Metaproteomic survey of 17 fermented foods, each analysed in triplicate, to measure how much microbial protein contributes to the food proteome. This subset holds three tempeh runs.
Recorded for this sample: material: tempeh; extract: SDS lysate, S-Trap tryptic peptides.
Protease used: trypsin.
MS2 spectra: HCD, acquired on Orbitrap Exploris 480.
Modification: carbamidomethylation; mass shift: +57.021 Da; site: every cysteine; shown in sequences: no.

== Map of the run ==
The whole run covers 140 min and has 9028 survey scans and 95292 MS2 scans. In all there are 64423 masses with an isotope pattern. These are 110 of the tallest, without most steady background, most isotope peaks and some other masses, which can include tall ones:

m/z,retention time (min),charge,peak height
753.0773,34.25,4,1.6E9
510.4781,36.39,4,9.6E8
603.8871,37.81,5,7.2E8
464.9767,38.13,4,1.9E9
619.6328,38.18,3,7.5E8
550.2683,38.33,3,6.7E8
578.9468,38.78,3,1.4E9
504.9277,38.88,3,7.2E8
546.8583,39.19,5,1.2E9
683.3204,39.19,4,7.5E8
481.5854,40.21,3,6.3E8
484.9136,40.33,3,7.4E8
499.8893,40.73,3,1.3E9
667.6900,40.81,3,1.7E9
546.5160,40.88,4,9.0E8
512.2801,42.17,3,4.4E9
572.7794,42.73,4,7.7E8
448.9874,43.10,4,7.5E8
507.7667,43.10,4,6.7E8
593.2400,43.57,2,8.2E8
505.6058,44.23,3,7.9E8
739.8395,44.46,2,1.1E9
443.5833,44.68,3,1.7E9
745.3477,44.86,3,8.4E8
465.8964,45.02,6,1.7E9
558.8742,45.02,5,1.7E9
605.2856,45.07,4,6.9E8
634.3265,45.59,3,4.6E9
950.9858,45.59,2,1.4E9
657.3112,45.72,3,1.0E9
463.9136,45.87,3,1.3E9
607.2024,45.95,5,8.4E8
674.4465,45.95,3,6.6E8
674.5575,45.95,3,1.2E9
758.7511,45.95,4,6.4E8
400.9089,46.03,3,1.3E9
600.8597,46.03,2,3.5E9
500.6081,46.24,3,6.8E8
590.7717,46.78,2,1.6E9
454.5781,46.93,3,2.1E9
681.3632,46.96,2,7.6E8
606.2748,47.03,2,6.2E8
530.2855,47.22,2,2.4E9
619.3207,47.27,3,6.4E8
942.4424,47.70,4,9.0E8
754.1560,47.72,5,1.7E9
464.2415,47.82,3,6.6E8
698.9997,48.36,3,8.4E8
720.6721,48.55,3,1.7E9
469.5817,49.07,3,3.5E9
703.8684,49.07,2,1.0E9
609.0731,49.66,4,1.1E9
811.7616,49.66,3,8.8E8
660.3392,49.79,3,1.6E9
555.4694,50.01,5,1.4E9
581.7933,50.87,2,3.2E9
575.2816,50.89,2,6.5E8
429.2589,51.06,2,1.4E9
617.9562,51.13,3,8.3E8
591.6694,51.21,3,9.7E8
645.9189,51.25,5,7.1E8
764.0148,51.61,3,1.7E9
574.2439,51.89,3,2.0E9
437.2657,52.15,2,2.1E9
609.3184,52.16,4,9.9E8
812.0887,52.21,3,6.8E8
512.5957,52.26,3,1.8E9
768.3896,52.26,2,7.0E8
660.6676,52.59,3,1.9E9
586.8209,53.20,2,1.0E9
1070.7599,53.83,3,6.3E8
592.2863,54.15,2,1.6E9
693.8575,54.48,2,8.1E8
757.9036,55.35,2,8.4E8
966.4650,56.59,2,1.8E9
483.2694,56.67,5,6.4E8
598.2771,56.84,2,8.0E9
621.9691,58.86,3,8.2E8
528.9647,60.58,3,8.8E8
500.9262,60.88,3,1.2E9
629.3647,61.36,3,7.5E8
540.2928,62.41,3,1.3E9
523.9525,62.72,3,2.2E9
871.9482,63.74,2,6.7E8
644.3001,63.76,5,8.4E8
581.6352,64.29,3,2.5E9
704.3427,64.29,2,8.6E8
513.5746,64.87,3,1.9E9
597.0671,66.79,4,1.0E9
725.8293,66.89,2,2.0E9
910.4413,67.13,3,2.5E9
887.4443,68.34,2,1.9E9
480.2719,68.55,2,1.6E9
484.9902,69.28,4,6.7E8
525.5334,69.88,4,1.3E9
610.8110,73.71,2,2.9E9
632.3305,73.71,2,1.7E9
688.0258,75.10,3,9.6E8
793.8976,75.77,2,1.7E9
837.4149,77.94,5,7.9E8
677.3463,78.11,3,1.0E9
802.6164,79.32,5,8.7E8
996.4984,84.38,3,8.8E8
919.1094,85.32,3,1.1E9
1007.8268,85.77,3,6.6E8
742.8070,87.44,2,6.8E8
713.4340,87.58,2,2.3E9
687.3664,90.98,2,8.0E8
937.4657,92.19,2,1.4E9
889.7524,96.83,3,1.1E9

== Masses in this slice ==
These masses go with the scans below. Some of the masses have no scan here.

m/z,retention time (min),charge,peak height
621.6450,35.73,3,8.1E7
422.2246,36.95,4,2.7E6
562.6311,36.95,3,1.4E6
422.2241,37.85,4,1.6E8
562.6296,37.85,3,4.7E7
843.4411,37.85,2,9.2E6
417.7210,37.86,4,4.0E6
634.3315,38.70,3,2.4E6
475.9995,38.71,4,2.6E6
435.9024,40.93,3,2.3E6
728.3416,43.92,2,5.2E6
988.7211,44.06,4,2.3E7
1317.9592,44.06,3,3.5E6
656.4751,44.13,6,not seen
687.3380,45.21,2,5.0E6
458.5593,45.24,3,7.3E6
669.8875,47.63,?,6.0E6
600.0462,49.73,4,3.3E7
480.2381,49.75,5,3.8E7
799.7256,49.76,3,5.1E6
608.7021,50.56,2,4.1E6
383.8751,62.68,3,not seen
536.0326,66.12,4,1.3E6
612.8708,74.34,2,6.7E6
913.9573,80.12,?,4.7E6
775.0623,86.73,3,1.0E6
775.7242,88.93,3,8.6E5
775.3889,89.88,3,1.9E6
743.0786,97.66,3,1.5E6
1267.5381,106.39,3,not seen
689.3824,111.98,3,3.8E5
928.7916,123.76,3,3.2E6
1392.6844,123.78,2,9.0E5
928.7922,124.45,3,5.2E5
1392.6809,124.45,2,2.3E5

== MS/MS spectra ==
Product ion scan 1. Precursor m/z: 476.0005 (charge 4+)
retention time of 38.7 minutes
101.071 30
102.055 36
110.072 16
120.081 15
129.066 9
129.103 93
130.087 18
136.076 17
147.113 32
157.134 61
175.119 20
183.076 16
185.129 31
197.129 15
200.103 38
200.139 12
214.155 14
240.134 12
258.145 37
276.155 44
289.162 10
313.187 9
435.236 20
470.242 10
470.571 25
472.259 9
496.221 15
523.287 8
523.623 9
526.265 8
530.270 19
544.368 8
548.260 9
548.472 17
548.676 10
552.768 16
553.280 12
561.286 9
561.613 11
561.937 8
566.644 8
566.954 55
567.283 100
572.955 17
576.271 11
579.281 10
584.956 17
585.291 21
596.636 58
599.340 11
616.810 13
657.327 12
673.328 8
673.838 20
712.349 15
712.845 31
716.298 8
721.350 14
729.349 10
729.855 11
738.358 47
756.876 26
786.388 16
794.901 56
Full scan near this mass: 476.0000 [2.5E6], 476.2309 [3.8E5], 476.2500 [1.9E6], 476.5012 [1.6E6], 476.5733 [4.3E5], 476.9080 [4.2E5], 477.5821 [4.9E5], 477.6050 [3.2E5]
Peptide: LAQIENKLSERNNDEK (high)
What each peak is:
y1	147.113
y2	276.155
y8²⁺	496.221
y9²⁺	552.768
y10²⁺	616.810
y11²⁺	673.838
y12²⁺	738.358
y13²⁺	794.901
y13³⁺	530.270
y14³⁺	572.955
y15³⁺	596.636
b2	185.129
b3	313.187
y1-H2O	129.103
y1-NH3	130.087
y2-H2O	258.145
y12-H2O²⁺	729.349
y13-NH3²⁺	786.388
a2	157.134
Imm-Q	101.071
Imm-E	102.055
y12-H2O²⁺ isotope	729.855

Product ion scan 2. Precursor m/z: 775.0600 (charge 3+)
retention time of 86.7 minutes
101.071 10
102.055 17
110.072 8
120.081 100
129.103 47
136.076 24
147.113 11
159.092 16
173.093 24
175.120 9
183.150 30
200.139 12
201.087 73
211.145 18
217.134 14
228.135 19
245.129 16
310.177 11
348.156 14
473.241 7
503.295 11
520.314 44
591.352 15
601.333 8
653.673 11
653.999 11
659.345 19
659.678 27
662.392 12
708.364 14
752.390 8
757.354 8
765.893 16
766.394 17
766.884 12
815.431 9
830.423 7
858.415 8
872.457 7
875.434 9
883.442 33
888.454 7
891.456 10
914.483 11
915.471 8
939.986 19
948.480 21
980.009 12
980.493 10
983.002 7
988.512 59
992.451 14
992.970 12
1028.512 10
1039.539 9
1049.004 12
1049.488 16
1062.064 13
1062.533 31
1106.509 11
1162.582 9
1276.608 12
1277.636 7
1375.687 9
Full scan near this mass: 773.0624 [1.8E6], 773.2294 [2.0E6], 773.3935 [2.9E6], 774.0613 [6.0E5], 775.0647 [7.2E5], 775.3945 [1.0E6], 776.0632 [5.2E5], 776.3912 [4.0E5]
Peptide: AEFPIFDKVDVNGDNAAPLYK (high)
What each peak is:
y1	147.113
y2	310.177
y4	520.314
y5	591.352
y6	662.392
y8	891.456
y10	1062.533
y12	1276.608
y14²⁺	752.390
y16²⁺	883.442
y17²⁺	939.986
y18²⁺	988.512
y18³⁺	659.345
y19³⁺	708.364
b2	201.087
b3	348.156
b8	948.480
b10	1162.582
b12	1375.687
y1-H2O	129.103
y18-NH3²⁺	980.009
a2	173.093
int(PI-CO)	183.150
int(PI)	211.145
int(FP-CO)	217.134
int(FP)	245.129
int(PIFD)	473.241
int(PIFDK)	601.333
Imm-E	102.055
Imm-F	120.081
Imm-Y	136.076
y18³⁺ isotope	659.678

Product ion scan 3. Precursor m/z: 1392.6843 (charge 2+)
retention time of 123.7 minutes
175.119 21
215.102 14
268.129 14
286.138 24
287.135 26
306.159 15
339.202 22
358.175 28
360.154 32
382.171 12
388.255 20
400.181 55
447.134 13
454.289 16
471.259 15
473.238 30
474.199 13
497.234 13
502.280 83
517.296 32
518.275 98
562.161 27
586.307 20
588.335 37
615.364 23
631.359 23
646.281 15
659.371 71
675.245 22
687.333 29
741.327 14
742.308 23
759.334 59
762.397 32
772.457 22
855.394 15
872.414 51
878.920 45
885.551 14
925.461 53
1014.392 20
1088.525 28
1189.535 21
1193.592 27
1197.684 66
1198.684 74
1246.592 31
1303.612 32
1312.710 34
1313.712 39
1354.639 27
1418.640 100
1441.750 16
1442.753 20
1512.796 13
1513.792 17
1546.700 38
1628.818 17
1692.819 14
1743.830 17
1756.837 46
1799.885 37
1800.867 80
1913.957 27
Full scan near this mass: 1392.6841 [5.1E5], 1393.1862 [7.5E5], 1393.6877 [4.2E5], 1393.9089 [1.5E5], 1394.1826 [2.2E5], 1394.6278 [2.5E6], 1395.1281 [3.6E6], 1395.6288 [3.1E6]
Peptide: [+42.0106]-ATANPFDLLGDDAEDPSQLIAAEQLK (high)
What each peak is:
y3	388.255
y4	517.296
y5	588.335
y6	659.371
y7	772.457
y8	885.551
y11	1197.684
y12	1312.710
y13	1441.750
y14	1512.796
y17	1799.885
b2	215.102
b3	286.138
b4	400.181
b5	497.234
b7	759.334
b8	872.414
b3-H2O	268.129
b4-H2O	382.171
b7-H2O	741.327
b7-NH3	742.308
b8-NH3	855.394
int(TAN)	287.135
int(PFD)	360.154
int(PFDL)	473.238
int(NPFD)	474.199
y11 isotope	1198.684
y12 isotope	1313.712
y13 isotope	1442.753
y14 isotope	1513.792

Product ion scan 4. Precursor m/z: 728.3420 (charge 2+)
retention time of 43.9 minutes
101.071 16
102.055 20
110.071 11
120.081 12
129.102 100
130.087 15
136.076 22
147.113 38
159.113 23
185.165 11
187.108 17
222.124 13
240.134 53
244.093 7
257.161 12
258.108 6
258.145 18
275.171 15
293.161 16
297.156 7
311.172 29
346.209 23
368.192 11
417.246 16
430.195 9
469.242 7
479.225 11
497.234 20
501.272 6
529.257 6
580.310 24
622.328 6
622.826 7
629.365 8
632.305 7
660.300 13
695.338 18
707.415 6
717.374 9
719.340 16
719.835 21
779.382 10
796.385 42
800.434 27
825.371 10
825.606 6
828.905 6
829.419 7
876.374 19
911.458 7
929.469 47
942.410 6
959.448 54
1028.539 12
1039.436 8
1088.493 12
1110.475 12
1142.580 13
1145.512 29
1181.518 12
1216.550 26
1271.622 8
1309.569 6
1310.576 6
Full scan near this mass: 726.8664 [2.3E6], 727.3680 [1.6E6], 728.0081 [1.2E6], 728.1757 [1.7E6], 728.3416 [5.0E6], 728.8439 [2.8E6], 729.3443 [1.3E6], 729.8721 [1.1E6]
Peptide: [-17.0265]-QKAGEYTDYAAQK (high)
What each peak is:
y1	147.113
y2	275.171
y3	346.209
y4	417.246
y5	580.310
y6	695.338
y7	796.385
y8	959.448
y9	1088.493
y10	1145.512
y11	1216.550
b2	240.134
b3	311.172
b4	368.192
b5	497.234
b6	660.300
b8	876.374
b9	1039.436
b10	1110.475
b11	1181.518
b12	1309.569
y1-H2O	129.102
y1-NH3	130.087
y2-H2O	257.161
y2-NH3	258.145
b2-H2O	222.124
b3-H2O	293.161
b5-H2O	479.225
a5	469.242
a6	632.305
p-H2O²⁺	719.340
p-NH3²⁺	719.835
int(AGE)	258.108
Imm-Q	101.071
Imm-E	102.055
Imm-Y	136.076
b12 isotope	1310.576

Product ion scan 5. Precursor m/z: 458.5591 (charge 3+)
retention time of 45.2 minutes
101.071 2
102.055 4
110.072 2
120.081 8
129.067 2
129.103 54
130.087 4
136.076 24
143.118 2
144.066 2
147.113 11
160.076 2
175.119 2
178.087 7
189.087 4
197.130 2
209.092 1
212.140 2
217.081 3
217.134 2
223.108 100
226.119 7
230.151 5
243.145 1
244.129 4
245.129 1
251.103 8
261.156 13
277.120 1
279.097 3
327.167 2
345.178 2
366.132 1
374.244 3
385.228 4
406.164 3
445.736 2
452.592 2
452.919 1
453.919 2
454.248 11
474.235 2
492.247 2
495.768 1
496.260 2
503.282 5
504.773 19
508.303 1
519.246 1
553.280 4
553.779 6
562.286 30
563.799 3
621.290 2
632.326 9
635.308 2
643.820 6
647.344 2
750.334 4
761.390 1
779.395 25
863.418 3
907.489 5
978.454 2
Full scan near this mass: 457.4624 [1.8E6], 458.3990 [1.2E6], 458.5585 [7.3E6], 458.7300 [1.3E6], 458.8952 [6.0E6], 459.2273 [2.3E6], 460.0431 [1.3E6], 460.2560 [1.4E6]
Peptide: SYDTKFEEINK (high)
What each peak is:
y1	147.113
y2	261.156
y3	374.244
y4	503.282
y5	632.326
y6	779.395
y7	907.489
y7²⁺	454.248
y8²⁺	504.773
y9²⁺	562.286
y10²⁺	643.820
b2	251.103
b3	366.132
y1-H2O	129.103
y1-NH3	130.087
y2-H2O	243.145
y2-NH3	244.129
y6-H2O	761.390
y7-NH3²⁺	445.736
y8-H2O²⁺	495.768
y8-NH3²⁺	496.260
y9-H2O²⁺	553.280
y10-NH3²⁺	635.308
a2	223.108
int(DT-CO)	189.087
int(TK-H2O)	212.140
int(DT)	217.081
int(TK)	230.151
int(FE)	277.120
int(YD)	279.097
int(DTK-H2O)	327.167
int(DTK)	345.178
int(FEE)	406.164
int(DTKF)	492.247
int(FEEI)	519.246
Imm-E	102.055
Imm-F	120.081
Imm-Y	136.076

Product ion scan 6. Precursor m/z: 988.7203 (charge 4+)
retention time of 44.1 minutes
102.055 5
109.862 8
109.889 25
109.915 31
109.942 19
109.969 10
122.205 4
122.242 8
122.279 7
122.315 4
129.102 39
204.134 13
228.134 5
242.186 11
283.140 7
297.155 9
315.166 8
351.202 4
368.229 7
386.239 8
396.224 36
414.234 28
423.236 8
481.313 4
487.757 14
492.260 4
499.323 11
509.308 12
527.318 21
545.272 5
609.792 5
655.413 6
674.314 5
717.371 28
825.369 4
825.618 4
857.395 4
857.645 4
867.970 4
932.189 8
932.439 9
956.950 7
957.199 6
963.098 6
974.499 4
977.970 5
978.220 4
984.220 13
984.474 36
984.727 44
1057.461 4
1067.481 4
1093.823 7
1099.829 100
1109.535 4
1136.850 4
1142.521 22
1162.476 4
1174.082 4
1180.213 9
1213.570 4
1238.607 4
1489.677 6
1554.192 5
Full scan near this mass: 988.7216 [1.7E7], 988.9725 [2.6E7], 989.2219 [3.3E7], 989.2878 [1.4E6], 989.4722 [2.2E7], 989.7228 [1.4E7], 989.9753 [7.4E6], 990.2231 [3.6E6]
Peptide: GGLSVIKPPTDEQQQRPQEEEEEEEDEKPQCKGK (high)
What each peak is:
y2	204.134
y4	492.260
y6	717.371
y7²⁺	423.236
y8²⁺	487.757
y9²⁺	545.272
y10²⁺	609.792
y11²⁺	674.314
y23³⁺	963.098
y27³⁺	1099.829
y28³⁺	1142.521
y29³⁺	1180.213
b3	228.134
b4	315.166
b5	414.234
b6	527.318
b7	655.413
b21²⁺	1174.082
b22²⁺	1238.607
b26²⁺	1489.677
b27²⁺	1554.192
y1-H2O	129.102
b4-H2O	297.155
b5-H2O	396.224
b6-H2O	509.308
a5	386.239
a6	499.323
p-H2O⁴⁺	984.220
int(IK)	242.186
Imm-E	102.055
p-H2O⁴⁺ isotope	984.474
p-H2O⁴⁺ 2nd isotope	984.727

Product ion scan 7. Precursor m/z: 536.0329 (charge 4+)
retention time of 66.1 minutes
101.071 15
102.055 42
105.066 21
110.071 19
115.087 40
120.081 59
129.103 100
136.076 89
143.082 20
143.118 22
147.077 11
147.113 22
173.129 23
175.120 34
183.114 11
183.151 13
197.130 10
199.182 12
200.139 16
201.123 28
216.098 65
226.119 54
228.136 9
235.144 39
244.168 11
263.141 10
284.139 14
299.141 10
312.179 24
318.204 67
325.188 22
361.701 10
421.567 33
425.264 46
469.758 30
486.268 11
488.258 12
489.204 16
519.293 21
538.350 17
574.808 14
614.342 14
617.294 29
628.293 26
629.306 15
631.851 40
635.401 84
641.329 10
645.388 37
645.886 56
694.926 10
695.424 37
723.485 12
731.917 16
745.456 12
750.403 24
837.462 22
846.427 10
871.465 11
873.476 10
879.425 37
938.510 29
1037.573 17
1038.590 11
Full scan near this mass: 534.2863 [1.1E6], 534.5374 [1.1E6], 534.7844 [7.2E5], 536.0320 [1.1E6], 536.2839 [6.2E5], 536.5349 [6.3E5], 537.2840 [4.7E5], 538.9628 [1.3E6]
Peptide: YVKPDFEPQVTSDPLLHR (high)
What each peak is:
y1	175.120
y2	312.179
y3	425.264
y4	538.350
y5	635.401
y5²⁺	318.204
y7	837.462
y8	938.510
y8²⁺	469.758
y9	1037.573
y9²⁺	519.293
y11²⁺	631.851
y11³⁺	421.567
b2	263.141
b7	879.425
y10-NH3²⁺	574.808
a2	235.144
int(VT-CO)	173.129
int(VT-H2O)	183.114
int(QV-CO)	200.139
int(VT)	201.123
int(PQ)	226.119
int(QV)	228.136
int(PQV)	325.188
int(PDFE)	489.204
int(PQVTSD)	628.293
Imm-Q	101.071
Imm-E	102.055
Imm-H	110.071
Imm-F	120.081
Imm-Y	136.076

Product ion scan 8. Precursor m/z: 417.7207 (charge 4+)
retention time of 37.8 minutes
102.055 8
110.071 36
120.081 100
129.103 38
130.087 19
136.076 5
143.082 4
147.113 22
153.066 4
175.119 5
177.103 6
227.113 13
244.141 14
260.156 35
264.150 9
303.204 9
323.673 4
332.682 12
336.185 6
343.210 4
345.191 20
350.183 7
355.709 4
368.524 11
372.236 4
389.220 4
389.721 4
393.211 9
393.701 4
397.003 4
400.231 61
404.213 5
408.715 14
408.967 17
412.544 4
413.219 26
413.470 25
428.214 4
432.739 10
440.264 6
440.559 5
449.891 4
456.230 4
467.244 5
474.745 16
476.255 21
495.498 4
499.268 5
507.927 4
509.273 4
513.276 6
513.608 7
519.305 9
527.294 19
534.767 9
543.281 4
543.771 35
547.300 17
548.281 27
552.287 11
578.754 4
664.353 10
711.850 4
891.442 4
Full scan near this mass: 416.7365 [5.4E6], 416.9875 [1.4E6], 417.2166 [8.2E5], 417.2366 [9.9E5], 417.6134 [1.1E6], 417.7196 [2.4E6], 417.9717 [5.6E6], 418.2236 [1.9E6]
Peptide: SRVGFST[-18.0106]SSLHSHGVK (low) / SRVGFS[-18.0106]TSSLHSHGVK (very low) / SRVGFSTS[-18.0106]SLHSHGVK (very low)
What each peak is, taking the likeliest candidate:
y1	147.113
y3	303.204
y4	440.264
y5	527.294
y5²⁺	264.150
y6	664.353
y6²⁺	332.682
y7²⁺	389.220
y8²⁺	432.739
y9²⁺	476.255
b2	244.141
b3	343.210
b4	400.231
b5	547.300
b9	891.442
b14²⁺	711.850
b15³⁺	507.927
y1-H2O	129.103
y1-NH3	130.087
y6-H2O²⁺	323.673
y11-H2O²⁺	552.287
b2-NH3	227.113
b7-H2O²⁺	350.183
b8-H2O²⁺	393.701
a4	372.236
a5	519.305
p-H2O⁴⁺	413.219
p-NH3⁴⁺	413.470
Imm-H	110.071
Imm-F	120.081

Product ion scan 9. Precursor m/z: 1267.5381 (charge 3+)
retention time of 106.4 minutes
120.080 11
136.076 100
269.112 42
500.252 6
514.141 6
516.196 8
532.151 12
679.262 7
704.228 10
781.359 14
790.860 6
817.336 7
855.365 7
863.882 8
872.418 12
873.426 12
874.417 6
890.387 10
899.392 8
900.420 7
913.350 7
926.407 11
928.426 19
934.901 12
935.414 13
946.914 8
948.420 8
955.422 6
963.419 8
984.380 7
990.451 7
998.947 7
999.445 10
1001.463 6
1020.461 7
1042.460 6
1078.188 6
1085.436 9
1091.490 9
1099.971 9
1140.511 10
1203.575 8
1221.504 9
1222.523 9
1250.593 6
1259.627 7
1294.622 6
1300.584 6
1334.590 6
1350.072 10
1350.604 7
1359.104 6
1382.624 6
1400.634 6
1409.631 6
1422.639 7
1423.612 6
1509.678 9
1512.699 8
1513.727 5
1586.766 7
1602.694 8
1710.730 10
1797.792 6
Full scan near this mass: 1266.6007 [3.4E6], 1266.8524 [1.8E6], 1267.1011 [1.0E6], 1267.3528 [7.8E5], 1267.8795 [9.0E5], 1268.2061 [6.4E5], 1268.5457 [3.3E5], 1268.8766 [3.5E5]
Peptide: GFGSEFRFPDQNENTAAGASDPFSSVTAEGDDDLYS (fairly high)
What each peak is:
y2	269.112
y8	913.350
y9	984.380
y10	1085.436
y15	1602.694
b7	781.359
b8	928.426
b10	1140.511
b12	1382.624
b15²⁺	863.882
b16	1797.792
b16²⁺	899.392
b17²⁺	934.901
b18²⁺	963.419
b19²⁺	998.947
b20²⁺	1042.460
b21²⁺	1099.971
b15-NH3²⁺	855.365
b16-H2O²⁺	890.387
b17-NH3²⁺	926.407
b26-NH3²⁺	1350.072
b27-NH3²⁺	1400.634
Imm-F	120.080
Imm-Y	136.076
b19²⁺ isotope	999.445

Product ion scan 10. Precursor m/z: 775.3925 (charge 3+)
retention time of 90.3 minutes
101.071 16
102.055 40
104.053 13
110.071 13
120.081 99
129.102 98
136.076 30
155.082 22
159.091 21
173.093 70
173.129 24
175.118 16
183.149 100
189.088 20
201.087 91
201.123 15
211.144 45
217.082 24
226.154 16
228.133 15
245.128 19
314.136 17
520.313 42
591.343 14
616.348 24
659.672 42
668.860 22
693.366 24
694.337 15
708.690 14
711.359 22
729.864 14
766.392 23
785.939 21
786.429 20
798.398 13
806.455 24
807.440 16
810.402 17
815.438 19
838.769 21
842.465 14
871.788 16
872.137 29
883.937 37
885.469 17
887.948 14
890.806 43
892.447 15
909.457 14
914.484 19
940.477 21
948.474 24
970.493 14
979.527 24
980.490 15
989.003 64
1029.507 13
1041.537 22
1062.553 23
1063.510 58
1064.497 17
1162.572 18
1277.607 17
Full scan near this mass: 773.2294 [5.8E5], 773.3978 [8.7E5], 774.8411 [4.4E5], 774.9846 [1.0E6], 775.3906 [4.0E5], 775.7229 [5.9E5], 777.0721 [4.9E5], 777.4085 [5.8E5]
Compared with scan 2, this peptide measures about 1.00 Da heavier. Shared peaks include scan 2's b2, b8, b10, y4 and y5. Shifted by that mass, divided by the ion's charge: that scan's y10 to 1063.510, y12 to 1277.607, y16²⁺ to 883.937, y17²⁺ to 940.477, y18²⁺ to 989.003.
Peptide: AEFPIFDKVDVN[+0.9840]GDNAAPLYK (fairly high) / AEFPIFDKVDVNGDN[+0.9840]AAPLYK (very low)
What each peak is, taking the likeliest candidate:
y4	520.313
y5	591.343
y10	1063.510
y12	1277.607
y15²⁺	810.402
y16²⁺	883.937
y17²⁺	940.477
y18²⁺	989.003
y18³⁺	659.672
y19²⁺	1062.553
y19³⁺	708.690
b2	201.087
b8	948.474
b10	1162.572
y1-H2O	129.102
y18-NH3²⁺	980.490
a2	173.093
Imm-E	102.055
Imm-F	120.081
Imm-Y	136.076

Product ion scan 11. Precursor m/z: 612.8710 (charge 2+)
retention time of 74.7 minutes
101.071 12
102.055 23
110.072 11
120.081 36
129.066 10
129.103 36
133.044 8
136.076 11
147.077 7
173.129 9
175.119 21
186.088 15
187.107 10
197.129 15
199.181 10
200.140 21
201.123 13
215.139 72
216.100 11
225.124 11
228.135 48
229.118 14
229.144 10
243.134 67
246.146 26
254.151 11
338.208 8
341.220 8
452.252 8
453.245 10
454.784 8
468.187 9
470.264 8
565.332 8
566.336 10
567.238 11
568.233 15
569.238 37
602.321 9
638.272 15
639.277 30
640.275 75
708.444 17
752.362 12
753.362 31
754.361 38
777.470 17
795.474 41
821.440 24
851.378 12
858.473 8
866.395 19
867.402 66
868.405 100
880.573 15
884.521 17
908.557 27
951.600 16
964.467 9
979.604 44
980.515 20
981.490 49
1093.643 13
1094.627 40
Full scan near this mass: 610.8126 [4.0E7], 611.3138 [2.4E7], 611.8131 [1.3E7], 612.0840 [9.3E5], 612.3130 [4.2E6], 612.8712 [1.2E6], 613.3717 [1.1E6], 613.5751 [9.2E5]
Peptide: ILREPVSIANI (high)
What each peak is:
y2	246.146
b6	708.444
b7	795.474
b8	908.557
b8²⁺	454.784
b9	979.604
b10	1093.643
y2-H2O	228.135
y2-NH3	229.118
y10-NH3	1094.627
b7-H2O	777.470
a2	199.181
a9	951.600
Imm-E	102.055

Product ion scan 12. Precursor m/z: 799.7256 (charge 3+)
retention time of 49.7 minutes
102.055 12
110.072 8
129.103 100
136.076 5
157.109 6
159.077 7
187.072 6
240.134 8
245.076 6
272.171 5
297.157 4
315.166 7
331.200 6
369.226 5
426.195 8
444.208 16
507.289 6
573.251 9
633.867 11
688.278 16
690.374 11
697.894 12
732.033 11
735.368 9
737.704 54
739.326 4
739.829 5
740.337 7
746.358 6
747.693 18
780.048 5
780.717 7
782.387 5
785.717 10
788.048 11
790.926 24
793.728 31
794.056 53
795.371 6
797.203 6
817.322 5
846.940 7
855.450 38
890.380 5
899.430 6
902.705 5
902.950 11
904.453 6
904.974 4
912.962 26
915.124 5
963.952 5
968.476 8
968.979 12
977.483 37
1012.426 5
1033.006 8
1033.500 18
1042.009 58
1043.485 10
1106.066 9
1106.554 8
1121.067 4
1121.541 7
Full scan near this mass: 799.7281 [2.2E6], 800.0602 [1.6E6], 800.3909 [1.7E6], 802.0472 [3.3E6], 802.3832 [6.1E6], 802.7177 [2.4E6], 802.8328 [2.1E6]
Peptide: GEKEEDEGEQPRPFPFPRPR (high)
What each peak is:
y2	272.171
y8²⁺	507.289
y10²⁺	633.867
y11²⁺	697.894
y13²⁺	790.926
y14²⁺	855.450
y15²⁺	912.962
y16²⁺	977.483
y17²⁺	1042.009
y18³⁺	737.704
y19³⁺	780.717
b2	187.072
b3	315.166
b4	444.208
b5	573.251
b6	688.278
b7	817.322
y1-H2O	157.109
y14-NH3²⁺	846.940
y15-NH3²⁺	904.453
y16-H2O²⁺	968.476
y16-NH3²⁺	968.979
y17-H2O²⁺	1033.006
y17-NH3²⁺	1033.500
b3-H2O	297.157
b4-H2O	426.195
a2	159.077
p-H2O³⁺	793.728
p-NH3³⁺	794.056
int(ED)	245.076
Imm-E	102.055

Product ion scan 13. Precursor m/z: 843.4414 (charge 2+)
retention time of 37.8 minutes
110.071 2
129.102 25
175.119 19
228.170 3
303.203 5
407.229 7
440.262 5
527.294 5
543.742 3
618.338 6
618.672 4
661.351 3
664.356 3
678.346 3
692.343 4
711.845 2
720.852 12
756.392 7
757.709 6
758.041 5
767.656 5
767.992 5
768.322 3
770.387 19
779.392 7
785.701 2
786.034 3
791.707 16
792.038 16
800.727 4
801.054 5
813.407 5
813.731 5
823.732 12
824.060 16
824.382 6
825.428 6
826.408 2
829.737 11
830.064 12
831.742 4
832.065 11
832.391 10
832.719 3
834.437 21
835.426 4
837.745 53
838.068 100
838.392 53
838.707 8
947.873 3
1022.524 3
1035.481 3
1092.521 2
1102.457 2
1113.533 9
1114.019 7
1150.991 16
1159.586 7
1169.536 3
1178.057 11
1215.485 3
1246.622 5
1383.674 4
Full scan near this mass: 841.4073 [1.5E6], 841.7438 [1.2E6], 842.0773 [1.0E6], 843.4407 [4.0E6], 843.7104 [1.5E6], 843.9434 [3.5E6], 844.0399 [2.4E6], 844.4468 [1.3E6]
Peptide: SRVGFSTSSLHSHGVK (fairly high)
What each peak is:
y3	303.203
y4	440.262
y5	527.294
y6	664.356
b10	1022.524
b11	1159.586
b12	1246.622
b13	1383.674
b13²⁺	692.343
b14²⁺	720.852
b15²⁺	770.387
y1-H2O	129.102
y2-H2O	228.170
b14-H2O²⁺	711.845
p-H2O²⁺	834.437
Imm-H	110.071

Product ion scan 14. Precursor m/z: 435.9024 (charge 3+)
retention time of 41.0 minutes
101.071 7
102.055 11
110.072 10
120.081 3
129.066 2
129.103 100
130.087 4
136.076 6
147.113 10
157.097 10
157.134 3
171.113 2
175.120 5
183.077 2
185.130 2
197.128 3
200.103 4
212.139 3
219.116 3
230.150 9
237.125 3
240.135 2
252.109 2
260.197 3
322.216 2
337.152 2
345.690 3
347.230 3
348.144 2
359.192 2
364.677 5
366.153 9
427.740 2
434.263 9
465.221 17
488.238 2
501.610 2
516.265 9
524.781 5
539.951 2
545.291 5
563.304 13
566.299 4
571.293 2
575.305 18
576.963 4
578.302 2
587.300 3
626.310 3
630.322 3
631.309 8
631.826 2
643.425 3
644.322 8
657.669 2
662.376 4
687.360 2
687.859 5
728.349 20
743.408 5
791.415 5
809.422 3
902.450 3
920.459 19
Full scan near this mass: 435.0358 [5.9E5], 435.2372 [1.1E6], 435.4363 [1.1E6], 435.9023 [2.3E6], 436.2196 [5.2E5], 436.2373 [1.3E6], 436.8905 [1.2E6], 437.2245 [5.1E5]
Peptide: GVTKEEVESSLK (high)
What each peak is:
y1	147.113
y2	260.197
y3	347.230
y4	434.263
y5	563.304
y6	662.376
y7	791.415
y8	920.459
y9²⁺	524.781
y10²⁺	575.305
b2	157.097
b6	644.322
y1-NH3	130.087
y5-H2O	545.291
y8-H2O	902.450
y9-NH3²⁺	516.265
y10-H2O²⁺	566.299
b3-H2O	240.135
b6-H2O	626.310
b11-H2O²⁺	571.293
a2	129.103
a3	230.150
int(TKE)	359.192
int(TKEE)	488.238
Imm-E	102.055

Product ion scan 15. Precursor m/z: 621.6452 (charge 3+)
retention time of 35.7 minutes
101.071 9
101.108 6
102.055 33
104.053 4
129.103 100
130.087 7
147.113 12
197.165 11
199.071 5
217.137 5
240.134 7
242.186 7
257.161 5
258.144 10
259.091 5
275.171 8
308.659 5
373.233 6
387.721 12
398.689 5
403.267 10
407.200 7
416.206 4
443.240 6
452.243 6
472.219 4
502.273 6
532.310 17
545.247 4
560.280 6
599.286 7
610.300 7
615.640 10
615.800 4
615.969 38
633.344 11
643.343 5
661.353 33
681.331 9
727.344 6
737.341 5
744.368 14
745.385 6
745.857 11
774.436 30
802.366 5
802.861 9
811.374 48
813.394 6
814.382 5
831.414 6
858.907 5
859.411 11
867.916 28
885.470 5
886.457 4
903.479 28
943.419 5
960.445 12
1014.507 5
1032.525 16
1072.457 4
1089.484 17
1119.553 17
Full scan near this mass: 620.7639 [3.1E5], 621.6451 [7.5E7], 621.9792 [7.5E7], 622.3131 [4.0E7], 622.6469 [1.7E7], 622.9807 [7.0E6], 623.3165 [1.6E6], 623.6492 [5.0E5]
Peptide: TLLANCASQ[+0.9840]NN[+0.9840]LIATEK (low) / TLLANCASQ[+0.9840]N[+0.9840]NLIATEK (low)
What each peak is, taking the likeliest candidate:
y1	147.113
y8	903.479
y8²⁺	452.243
y9	1032.525
y10	1119.553
y10²⁺	560.280
b7	744.368
b9	960.445
y1-H2O	129.103
y1-NH3	130.087
y2-H2O	258.144
y8-H2O	885.470
y8-NH3	886.457
y8-H2O²⁺	443.240
y9-H2O	1014.507
b7-NH3	727.344
b8-H2O	813.394
b8-NH3	814.382
b9-NH3	943.419
p-H2O³⁺	615.640
p-NH3³⁺	615.969
Imm-K	101.108
Imm-E	102.055

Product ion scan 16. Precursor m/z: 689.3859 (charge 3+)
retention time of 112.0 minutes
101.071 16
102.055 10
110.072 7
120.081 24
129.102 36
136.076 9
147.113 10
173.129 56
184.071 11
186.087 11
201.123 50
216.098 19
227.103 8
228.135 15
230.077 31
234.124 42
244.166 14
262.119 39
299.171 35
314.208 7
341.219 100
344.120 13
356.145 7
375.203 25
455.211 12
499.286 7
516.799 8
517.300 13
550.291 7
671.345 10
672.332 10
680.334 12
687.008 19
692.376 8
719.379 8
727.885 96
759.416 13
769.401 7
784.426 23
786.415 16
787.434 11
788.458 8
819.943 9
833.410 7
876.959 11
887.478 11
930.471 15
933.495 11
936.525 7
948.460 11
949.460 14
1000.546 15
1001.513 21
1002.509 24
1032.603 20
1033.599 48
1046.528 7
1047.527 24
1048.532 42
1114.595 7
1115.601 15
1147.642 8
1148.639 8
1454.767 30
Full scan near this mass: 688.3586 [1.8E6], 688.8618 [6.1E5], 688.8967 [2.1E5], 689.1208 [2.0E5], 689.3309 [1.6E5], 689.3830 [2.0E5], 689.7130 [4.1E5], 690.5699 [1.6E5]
Peptide: SLLNALPEEVIQHTFNLK (high)
What each peak is:
y1	147.113
y6	759.416
y7	887.478
y8	1000.546
y12	1454.767
y12²⁺	727.885
y13²⁺	784.426
y14²⁺	819.943
y15²⁺	876.959
y16²⁺	933.495
b2	201.123
b3	314.208
b5	499.286
y1-H2O	129.102
y12-NH3²⁺	719.379
a2	173.129
int(LNA)	299.171
int(LLN)	341.219
int(PEE)	356.145
int(FNL)	375.203
int(PEEV)	455.211
Imm-Q	101.071
Imm-E	102.055
Imm-H	110.072
Imm-F	120.081

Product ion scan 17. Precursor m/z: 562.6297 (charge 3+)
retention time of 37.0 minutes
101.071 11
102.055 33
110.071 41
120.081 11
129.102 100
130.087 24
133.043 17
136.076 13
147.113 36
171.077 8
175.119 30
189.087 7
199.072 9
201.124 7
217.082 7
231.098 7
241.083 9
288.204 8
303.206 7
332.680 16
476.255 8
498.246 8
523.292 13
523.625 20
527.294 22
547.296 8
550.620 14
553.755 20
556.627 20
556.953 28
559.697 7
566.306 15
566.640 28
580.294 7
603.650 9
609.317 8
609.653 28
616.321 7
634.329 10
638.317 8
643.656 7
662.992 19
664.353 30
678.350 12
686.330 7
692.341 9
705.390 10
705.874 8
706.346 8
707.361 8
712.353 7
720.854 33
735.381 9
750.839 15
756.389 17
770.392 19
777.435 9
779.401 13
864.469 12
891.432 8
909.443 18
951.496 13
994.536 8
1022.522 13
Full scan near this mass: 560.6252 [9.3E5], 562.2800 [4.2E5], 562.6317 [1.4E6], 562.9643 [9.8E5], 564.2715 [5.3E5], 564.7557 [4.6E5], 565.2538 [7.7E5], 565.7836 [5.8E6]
Same neutral mass as scan 13, at another charge. Shared peaks include that scan's b10, b13²⁺, b14²⁺, b15²⁺, y3, y5 and y6.
Peptide: SRVGFSTSSLHSHGVK (high)
What each peak is:
y1	147.113
y3	303.206
y5	527.294
y6	664.353
y6²⁺	332.680
y7	777.435
y8	864.469
y9	951.496
y9²⁺	476.255
b5	547.296
b6	634.329
b7	735.381
b9	909.443
b10	1022.522
b11²⁺	580.294
b13²⁺	692.341
b14²⁺	720.854
b15²⁺	770.392
y1-H2O	129.102
y1-NH3	130.087
b6-H2O	616.321
b9-H2O	891.432
a10	994.536
p-H2O³⁺	556.627
p-NH3³⁺	556.953
int(ST-H2O)	171.077
int(ST)	189.087
int(SL)	201.124
Imm-H	110.071
Imm-F	120.081

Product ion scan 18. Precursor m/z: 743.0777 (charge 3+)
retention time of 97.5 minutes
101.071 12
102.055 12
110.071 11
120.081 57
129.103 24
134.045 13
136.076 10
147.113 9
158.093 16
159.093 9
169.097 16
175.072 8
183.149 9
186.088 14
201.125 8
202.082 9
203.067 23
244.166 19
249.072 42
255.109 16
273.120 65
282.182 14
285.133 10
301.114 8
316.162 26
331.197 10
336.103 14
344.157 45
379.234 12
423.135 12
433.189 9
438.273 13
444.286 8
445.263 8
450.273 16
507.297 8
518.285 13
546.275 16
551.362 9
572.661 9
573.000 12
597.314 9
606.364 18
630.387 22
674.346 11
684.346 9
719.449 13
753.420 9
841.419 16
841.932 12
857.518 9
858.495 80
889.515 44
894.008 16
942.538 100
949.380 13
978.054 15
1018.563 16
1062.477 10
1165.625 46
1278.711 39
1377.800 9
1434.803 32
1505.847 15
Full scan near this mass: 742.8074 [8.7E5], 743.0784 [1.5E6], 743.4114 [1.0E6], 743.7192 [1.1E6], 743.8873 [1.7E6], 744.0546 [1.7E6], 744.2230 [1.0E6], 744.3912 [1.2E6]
Peptide: ASNAPAPLAGVIFEPFQELKK (high)
What each peak is:
y1	147.113
y7	889.515
y7²⁺	445.263
y8	1018.563
y9	1165.625
y10	1278.711
y12	1434.803
y13	1505.847
y13²⁺	753.420
y15²⁺	858.495
y16²⁺	894.008
y17²⁺	942.538
y18²⁺	978.054
b3	273.120
b4	344.157
y1-H2O	129.103
b3-H2O	255.109
a4	316.162
int(NA-CO)	158.093
int(AP)	169.097
int(NA)	186.088
int(SN)	202.082
int(APL)	282.182
int(PAPL)	379.234
int(PLAGV)	438.273
int(PAPLA)	450.273
Imm-Q	101.071
Imm-E	102.055
Imm-F	120.081

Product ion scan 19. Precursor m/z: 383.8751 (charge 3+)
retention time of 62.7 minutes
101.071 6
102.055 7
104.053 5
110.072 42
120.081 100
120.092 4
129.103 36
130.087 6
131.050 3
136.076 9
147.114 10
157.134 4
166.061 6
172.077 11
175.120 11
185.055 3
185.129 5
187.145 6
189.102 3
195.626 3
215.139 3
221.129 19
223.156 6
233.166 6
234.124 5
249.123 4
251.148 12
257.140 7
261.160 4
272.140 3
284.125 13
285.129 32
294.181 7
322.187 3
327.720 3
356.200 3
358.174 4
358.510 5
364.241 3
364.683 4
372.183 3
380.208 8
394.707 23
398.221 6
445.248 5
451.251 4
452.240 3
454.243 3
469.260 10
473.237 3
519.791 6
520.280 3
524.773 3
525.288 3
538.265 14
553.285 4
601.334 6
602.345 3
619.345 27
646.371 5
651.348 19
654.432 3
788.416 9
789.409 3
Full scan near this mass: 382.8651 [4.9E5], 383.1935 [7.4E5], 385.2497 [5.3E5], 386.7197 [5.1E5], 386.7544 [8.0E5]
Peptide: TFIHIFSER (high)
What each peak is:
y1	175.120
y4	538.265
y5	651.348
y6	788.416
y6²⁺	394.707
y7²⁺	451.251
y8²⁺	524.773
b2	249.123
b6²⁺	380.208
a2	221.129
int(FI-CO)	233.166
int(FI)	261.160
int(FIH)	398.221
Imm-E	102.055
Imm-H	110.072
Imm-F	120.081

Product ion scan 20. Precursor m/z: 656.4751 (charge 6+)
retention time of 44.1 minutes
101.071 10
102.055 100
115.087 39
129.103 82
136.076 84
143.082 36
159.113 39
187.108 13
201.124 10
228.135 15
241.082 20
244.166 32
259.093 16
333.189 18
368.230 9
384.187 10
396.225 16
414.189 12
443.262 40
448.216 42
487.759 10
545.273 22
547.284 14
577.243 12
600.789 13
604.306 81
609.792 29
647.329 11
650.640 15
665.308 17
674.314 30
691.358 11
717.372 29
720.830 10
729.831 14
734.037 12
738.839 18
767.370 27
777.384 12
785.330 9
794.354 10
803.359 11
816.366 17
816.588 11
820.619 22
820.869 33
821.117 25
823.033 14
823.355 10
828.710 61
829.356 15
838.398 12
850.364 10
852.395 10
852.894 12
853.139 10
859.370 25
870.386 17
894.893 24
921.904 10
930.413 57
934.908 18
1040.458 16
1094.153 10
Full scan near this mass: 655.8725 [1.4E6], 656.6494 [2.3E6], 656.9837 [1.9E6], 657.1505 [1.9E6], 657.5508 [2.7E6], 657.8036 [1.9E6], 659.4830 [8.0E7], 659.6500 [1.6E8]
Peptide: no peptide assigned

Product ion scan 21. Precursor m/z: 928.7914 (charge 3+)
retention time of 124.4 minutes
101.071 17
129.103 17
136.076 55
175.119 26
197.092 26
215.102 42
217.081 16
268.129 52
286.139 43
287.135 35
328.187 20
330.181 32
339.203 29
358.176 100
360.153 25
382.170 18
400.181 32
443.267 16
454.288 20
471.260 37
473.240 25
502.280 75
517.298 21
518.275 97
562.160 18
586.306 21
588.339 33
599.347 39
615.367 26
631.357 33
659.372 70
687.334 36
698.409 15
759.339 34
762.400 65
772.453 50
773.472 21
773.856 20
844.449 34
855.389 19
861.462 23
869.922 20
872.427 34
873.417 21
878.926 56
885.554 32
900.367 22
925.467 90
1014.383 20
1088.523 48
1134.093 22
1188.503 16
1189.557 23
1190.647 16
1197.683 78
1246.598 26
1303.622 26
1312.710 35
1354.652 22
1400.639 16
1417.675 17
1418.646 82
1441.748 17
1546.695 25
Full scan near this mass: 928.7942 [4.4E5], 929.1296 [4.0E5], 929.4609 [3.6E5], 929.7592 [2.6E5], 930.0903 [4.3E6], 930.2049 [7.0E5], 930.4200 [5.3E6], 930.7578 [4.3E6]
Same neutral mass as scan 3, at another charge. Recurring here: scan 3's y4, y5, y6, y7, y8, y11, y12 and y13.
Peptide: [+42.0106]-ATANPFDLLGDDAEDPSQLIAAEQLK (high)
What each peak is:
y4	517.298
y5	588.339
y6	659.372
y7	772.453
y8	885.554
y8²⁺	443.267
y11	1197.683
y11²⁺	599.347
y12	1312.710
y13	1441.748
b2	215.102
b3	286.139
b4	400.181
b7	759.339
b8	872.427
y1-H2O	129.103
b2-H2O	197.092
b3-H2O	268.129
b4-H2O	382.170
b8-NH3	855.389
int(TAN)	287.135
int(PFD)	360.153
int(PFDL)	473.240
Imm-Q	101.071

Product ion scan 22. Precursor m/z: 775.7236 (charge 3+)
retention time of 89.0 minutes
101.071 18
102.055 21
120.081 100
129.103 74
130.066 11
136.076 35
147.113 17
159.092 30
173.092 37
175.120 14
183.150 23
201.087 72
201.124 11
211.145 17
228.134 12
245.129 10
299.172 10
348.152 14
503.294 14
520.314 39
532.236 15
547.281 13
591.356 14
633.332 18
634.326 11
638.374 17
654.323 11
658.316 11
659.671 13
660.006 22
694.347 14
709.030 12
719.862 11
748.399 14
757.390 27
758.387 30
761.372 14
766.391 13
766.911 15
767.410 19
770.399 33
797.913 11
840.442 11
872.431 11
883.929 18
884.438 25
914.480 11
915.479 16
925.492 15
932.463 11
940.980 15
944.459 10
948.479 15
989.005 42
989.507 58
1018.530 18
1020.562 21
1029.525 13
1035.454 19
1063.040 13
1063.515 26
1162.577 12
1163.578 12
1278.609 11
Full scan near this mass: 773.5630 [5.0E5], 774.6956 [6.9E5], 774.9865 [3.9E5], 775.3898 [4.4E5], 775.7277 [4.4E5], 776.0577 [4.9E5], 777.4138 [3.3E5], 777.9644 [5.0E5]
Peptide: AEFPIFDKVDVN[+0.9840]GDNAAPLYK at M+1 (low) / AEFPIFDKVDVN[+0.9840]GDN[+0.9840]AAPLYK (very low)
What each peak is, taking the likeliest candidate:
y1	147.113
y4	520.314
y5	591.356
y10	1063.515
y16²⁺	883.929
y18²⁺	989.005
y18³⁺	659.671
b2	201.087
b3	348.152
b8	948.479
b10	1162.577
y1-H2O	129.103
y4-NH3	503.294
b9-H2O	1029.525
a2	173.092
Imm-E	102.055
Imm-F	120.081
Imm-Y	136.076
y18³⁺ isotope	660.006
y16²⁺ isotope	884.438
y18²⁺ isotope	989.507
b10 isotope	1163.578

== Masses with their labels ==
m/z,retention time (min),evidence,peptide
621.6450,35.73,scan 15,TLLANCASQ[+0.9840]NN[+0.9840]LIATEK (only a guess)
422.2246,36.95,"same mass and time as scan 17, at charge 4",SRVGFSTSSLHSHGVK
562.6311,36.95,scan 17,SRVGFSTSSLHSHGVK
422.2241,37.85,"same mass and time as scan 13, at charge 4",SRVGFSTSSLHSHGVK
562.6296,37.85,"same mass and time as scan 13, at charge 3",SRVGFSTSSLHSHGVK
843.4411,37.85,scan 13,SRVGFSTSSLHSHGVK
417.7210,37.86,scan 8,SRVGFST[-18.0106]SSLHSHGVK (site uncertain)
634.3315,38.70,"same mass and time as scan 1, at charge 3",LAQIENKLSERNNDEK
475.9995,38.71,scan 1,LAQIENKLSERNNDEK
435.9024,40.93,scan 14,GVTKEEVESSLK
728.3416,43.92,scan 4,[-17.0265]-QKAGEYTDYAAQK
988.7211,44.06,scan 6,GGLSVIKPPTDEQQQRPQEEEEEEEDEKPQCKGK
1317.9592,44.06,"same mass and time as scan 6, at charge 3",GGLSVIKPPTDEQQQRPQEEEEEEEDEKPQCKGK
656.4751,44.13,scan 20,not assigned
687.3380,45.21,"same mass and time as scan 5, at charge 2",SYDTKFEEINK
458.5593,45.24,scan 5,SYDTKFEEINK
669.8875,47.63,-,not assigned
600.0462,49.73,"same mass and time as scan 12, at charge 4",GEKEEDEGEQPRPFPFPRPR
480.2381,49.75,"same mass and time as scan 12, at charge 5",GEKEEDEGEQPRPFPFPRPR
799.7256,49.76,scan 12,GEKEEDEGEQPRPFPFPRPR
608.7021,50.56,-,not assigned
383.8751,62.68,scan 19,TFIHIFSER
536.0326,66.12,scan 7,YVKPDFEPQVTSDPLLHR
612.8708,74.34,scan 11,ILREPVSIANI
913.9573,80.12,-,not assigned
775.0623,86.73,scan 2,AEFPIFDKVDVNGDNAAPLYK
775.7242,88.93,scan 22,AEFPIFDKVDVN[+0.9840]GDNAAPLYK at M+1 (only a guess)
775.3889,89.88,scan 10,AEFPIFDKVDVN[+0.9840]GDNAAPLYK (site uncertain)
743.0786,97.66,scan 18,ASNAPAPLAGVIFEPFQELKK
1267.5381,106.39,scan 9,GFGSEFRFPDQNENTAAGASDPFSSVTAEGDDDLYS
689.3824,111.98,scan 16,SLLNALPEEVIQHTFNLK
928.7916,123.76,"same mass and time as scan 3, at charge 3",[+42.0106]-ATANPFDLLGDDAEDPSQLIAAEQLK
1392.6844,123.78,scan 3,[+42.0106]-ATANPFDLLGDDAEDPSQLIAAEQLK
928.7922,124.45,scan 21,[+42.0106]-ATANPFDLLGDDAEDPSQLIAAEQLK
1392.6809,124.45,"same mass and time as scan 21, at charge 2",[+42.0106]-ATANPFDLLGDDAEDPSQLIAAEQLK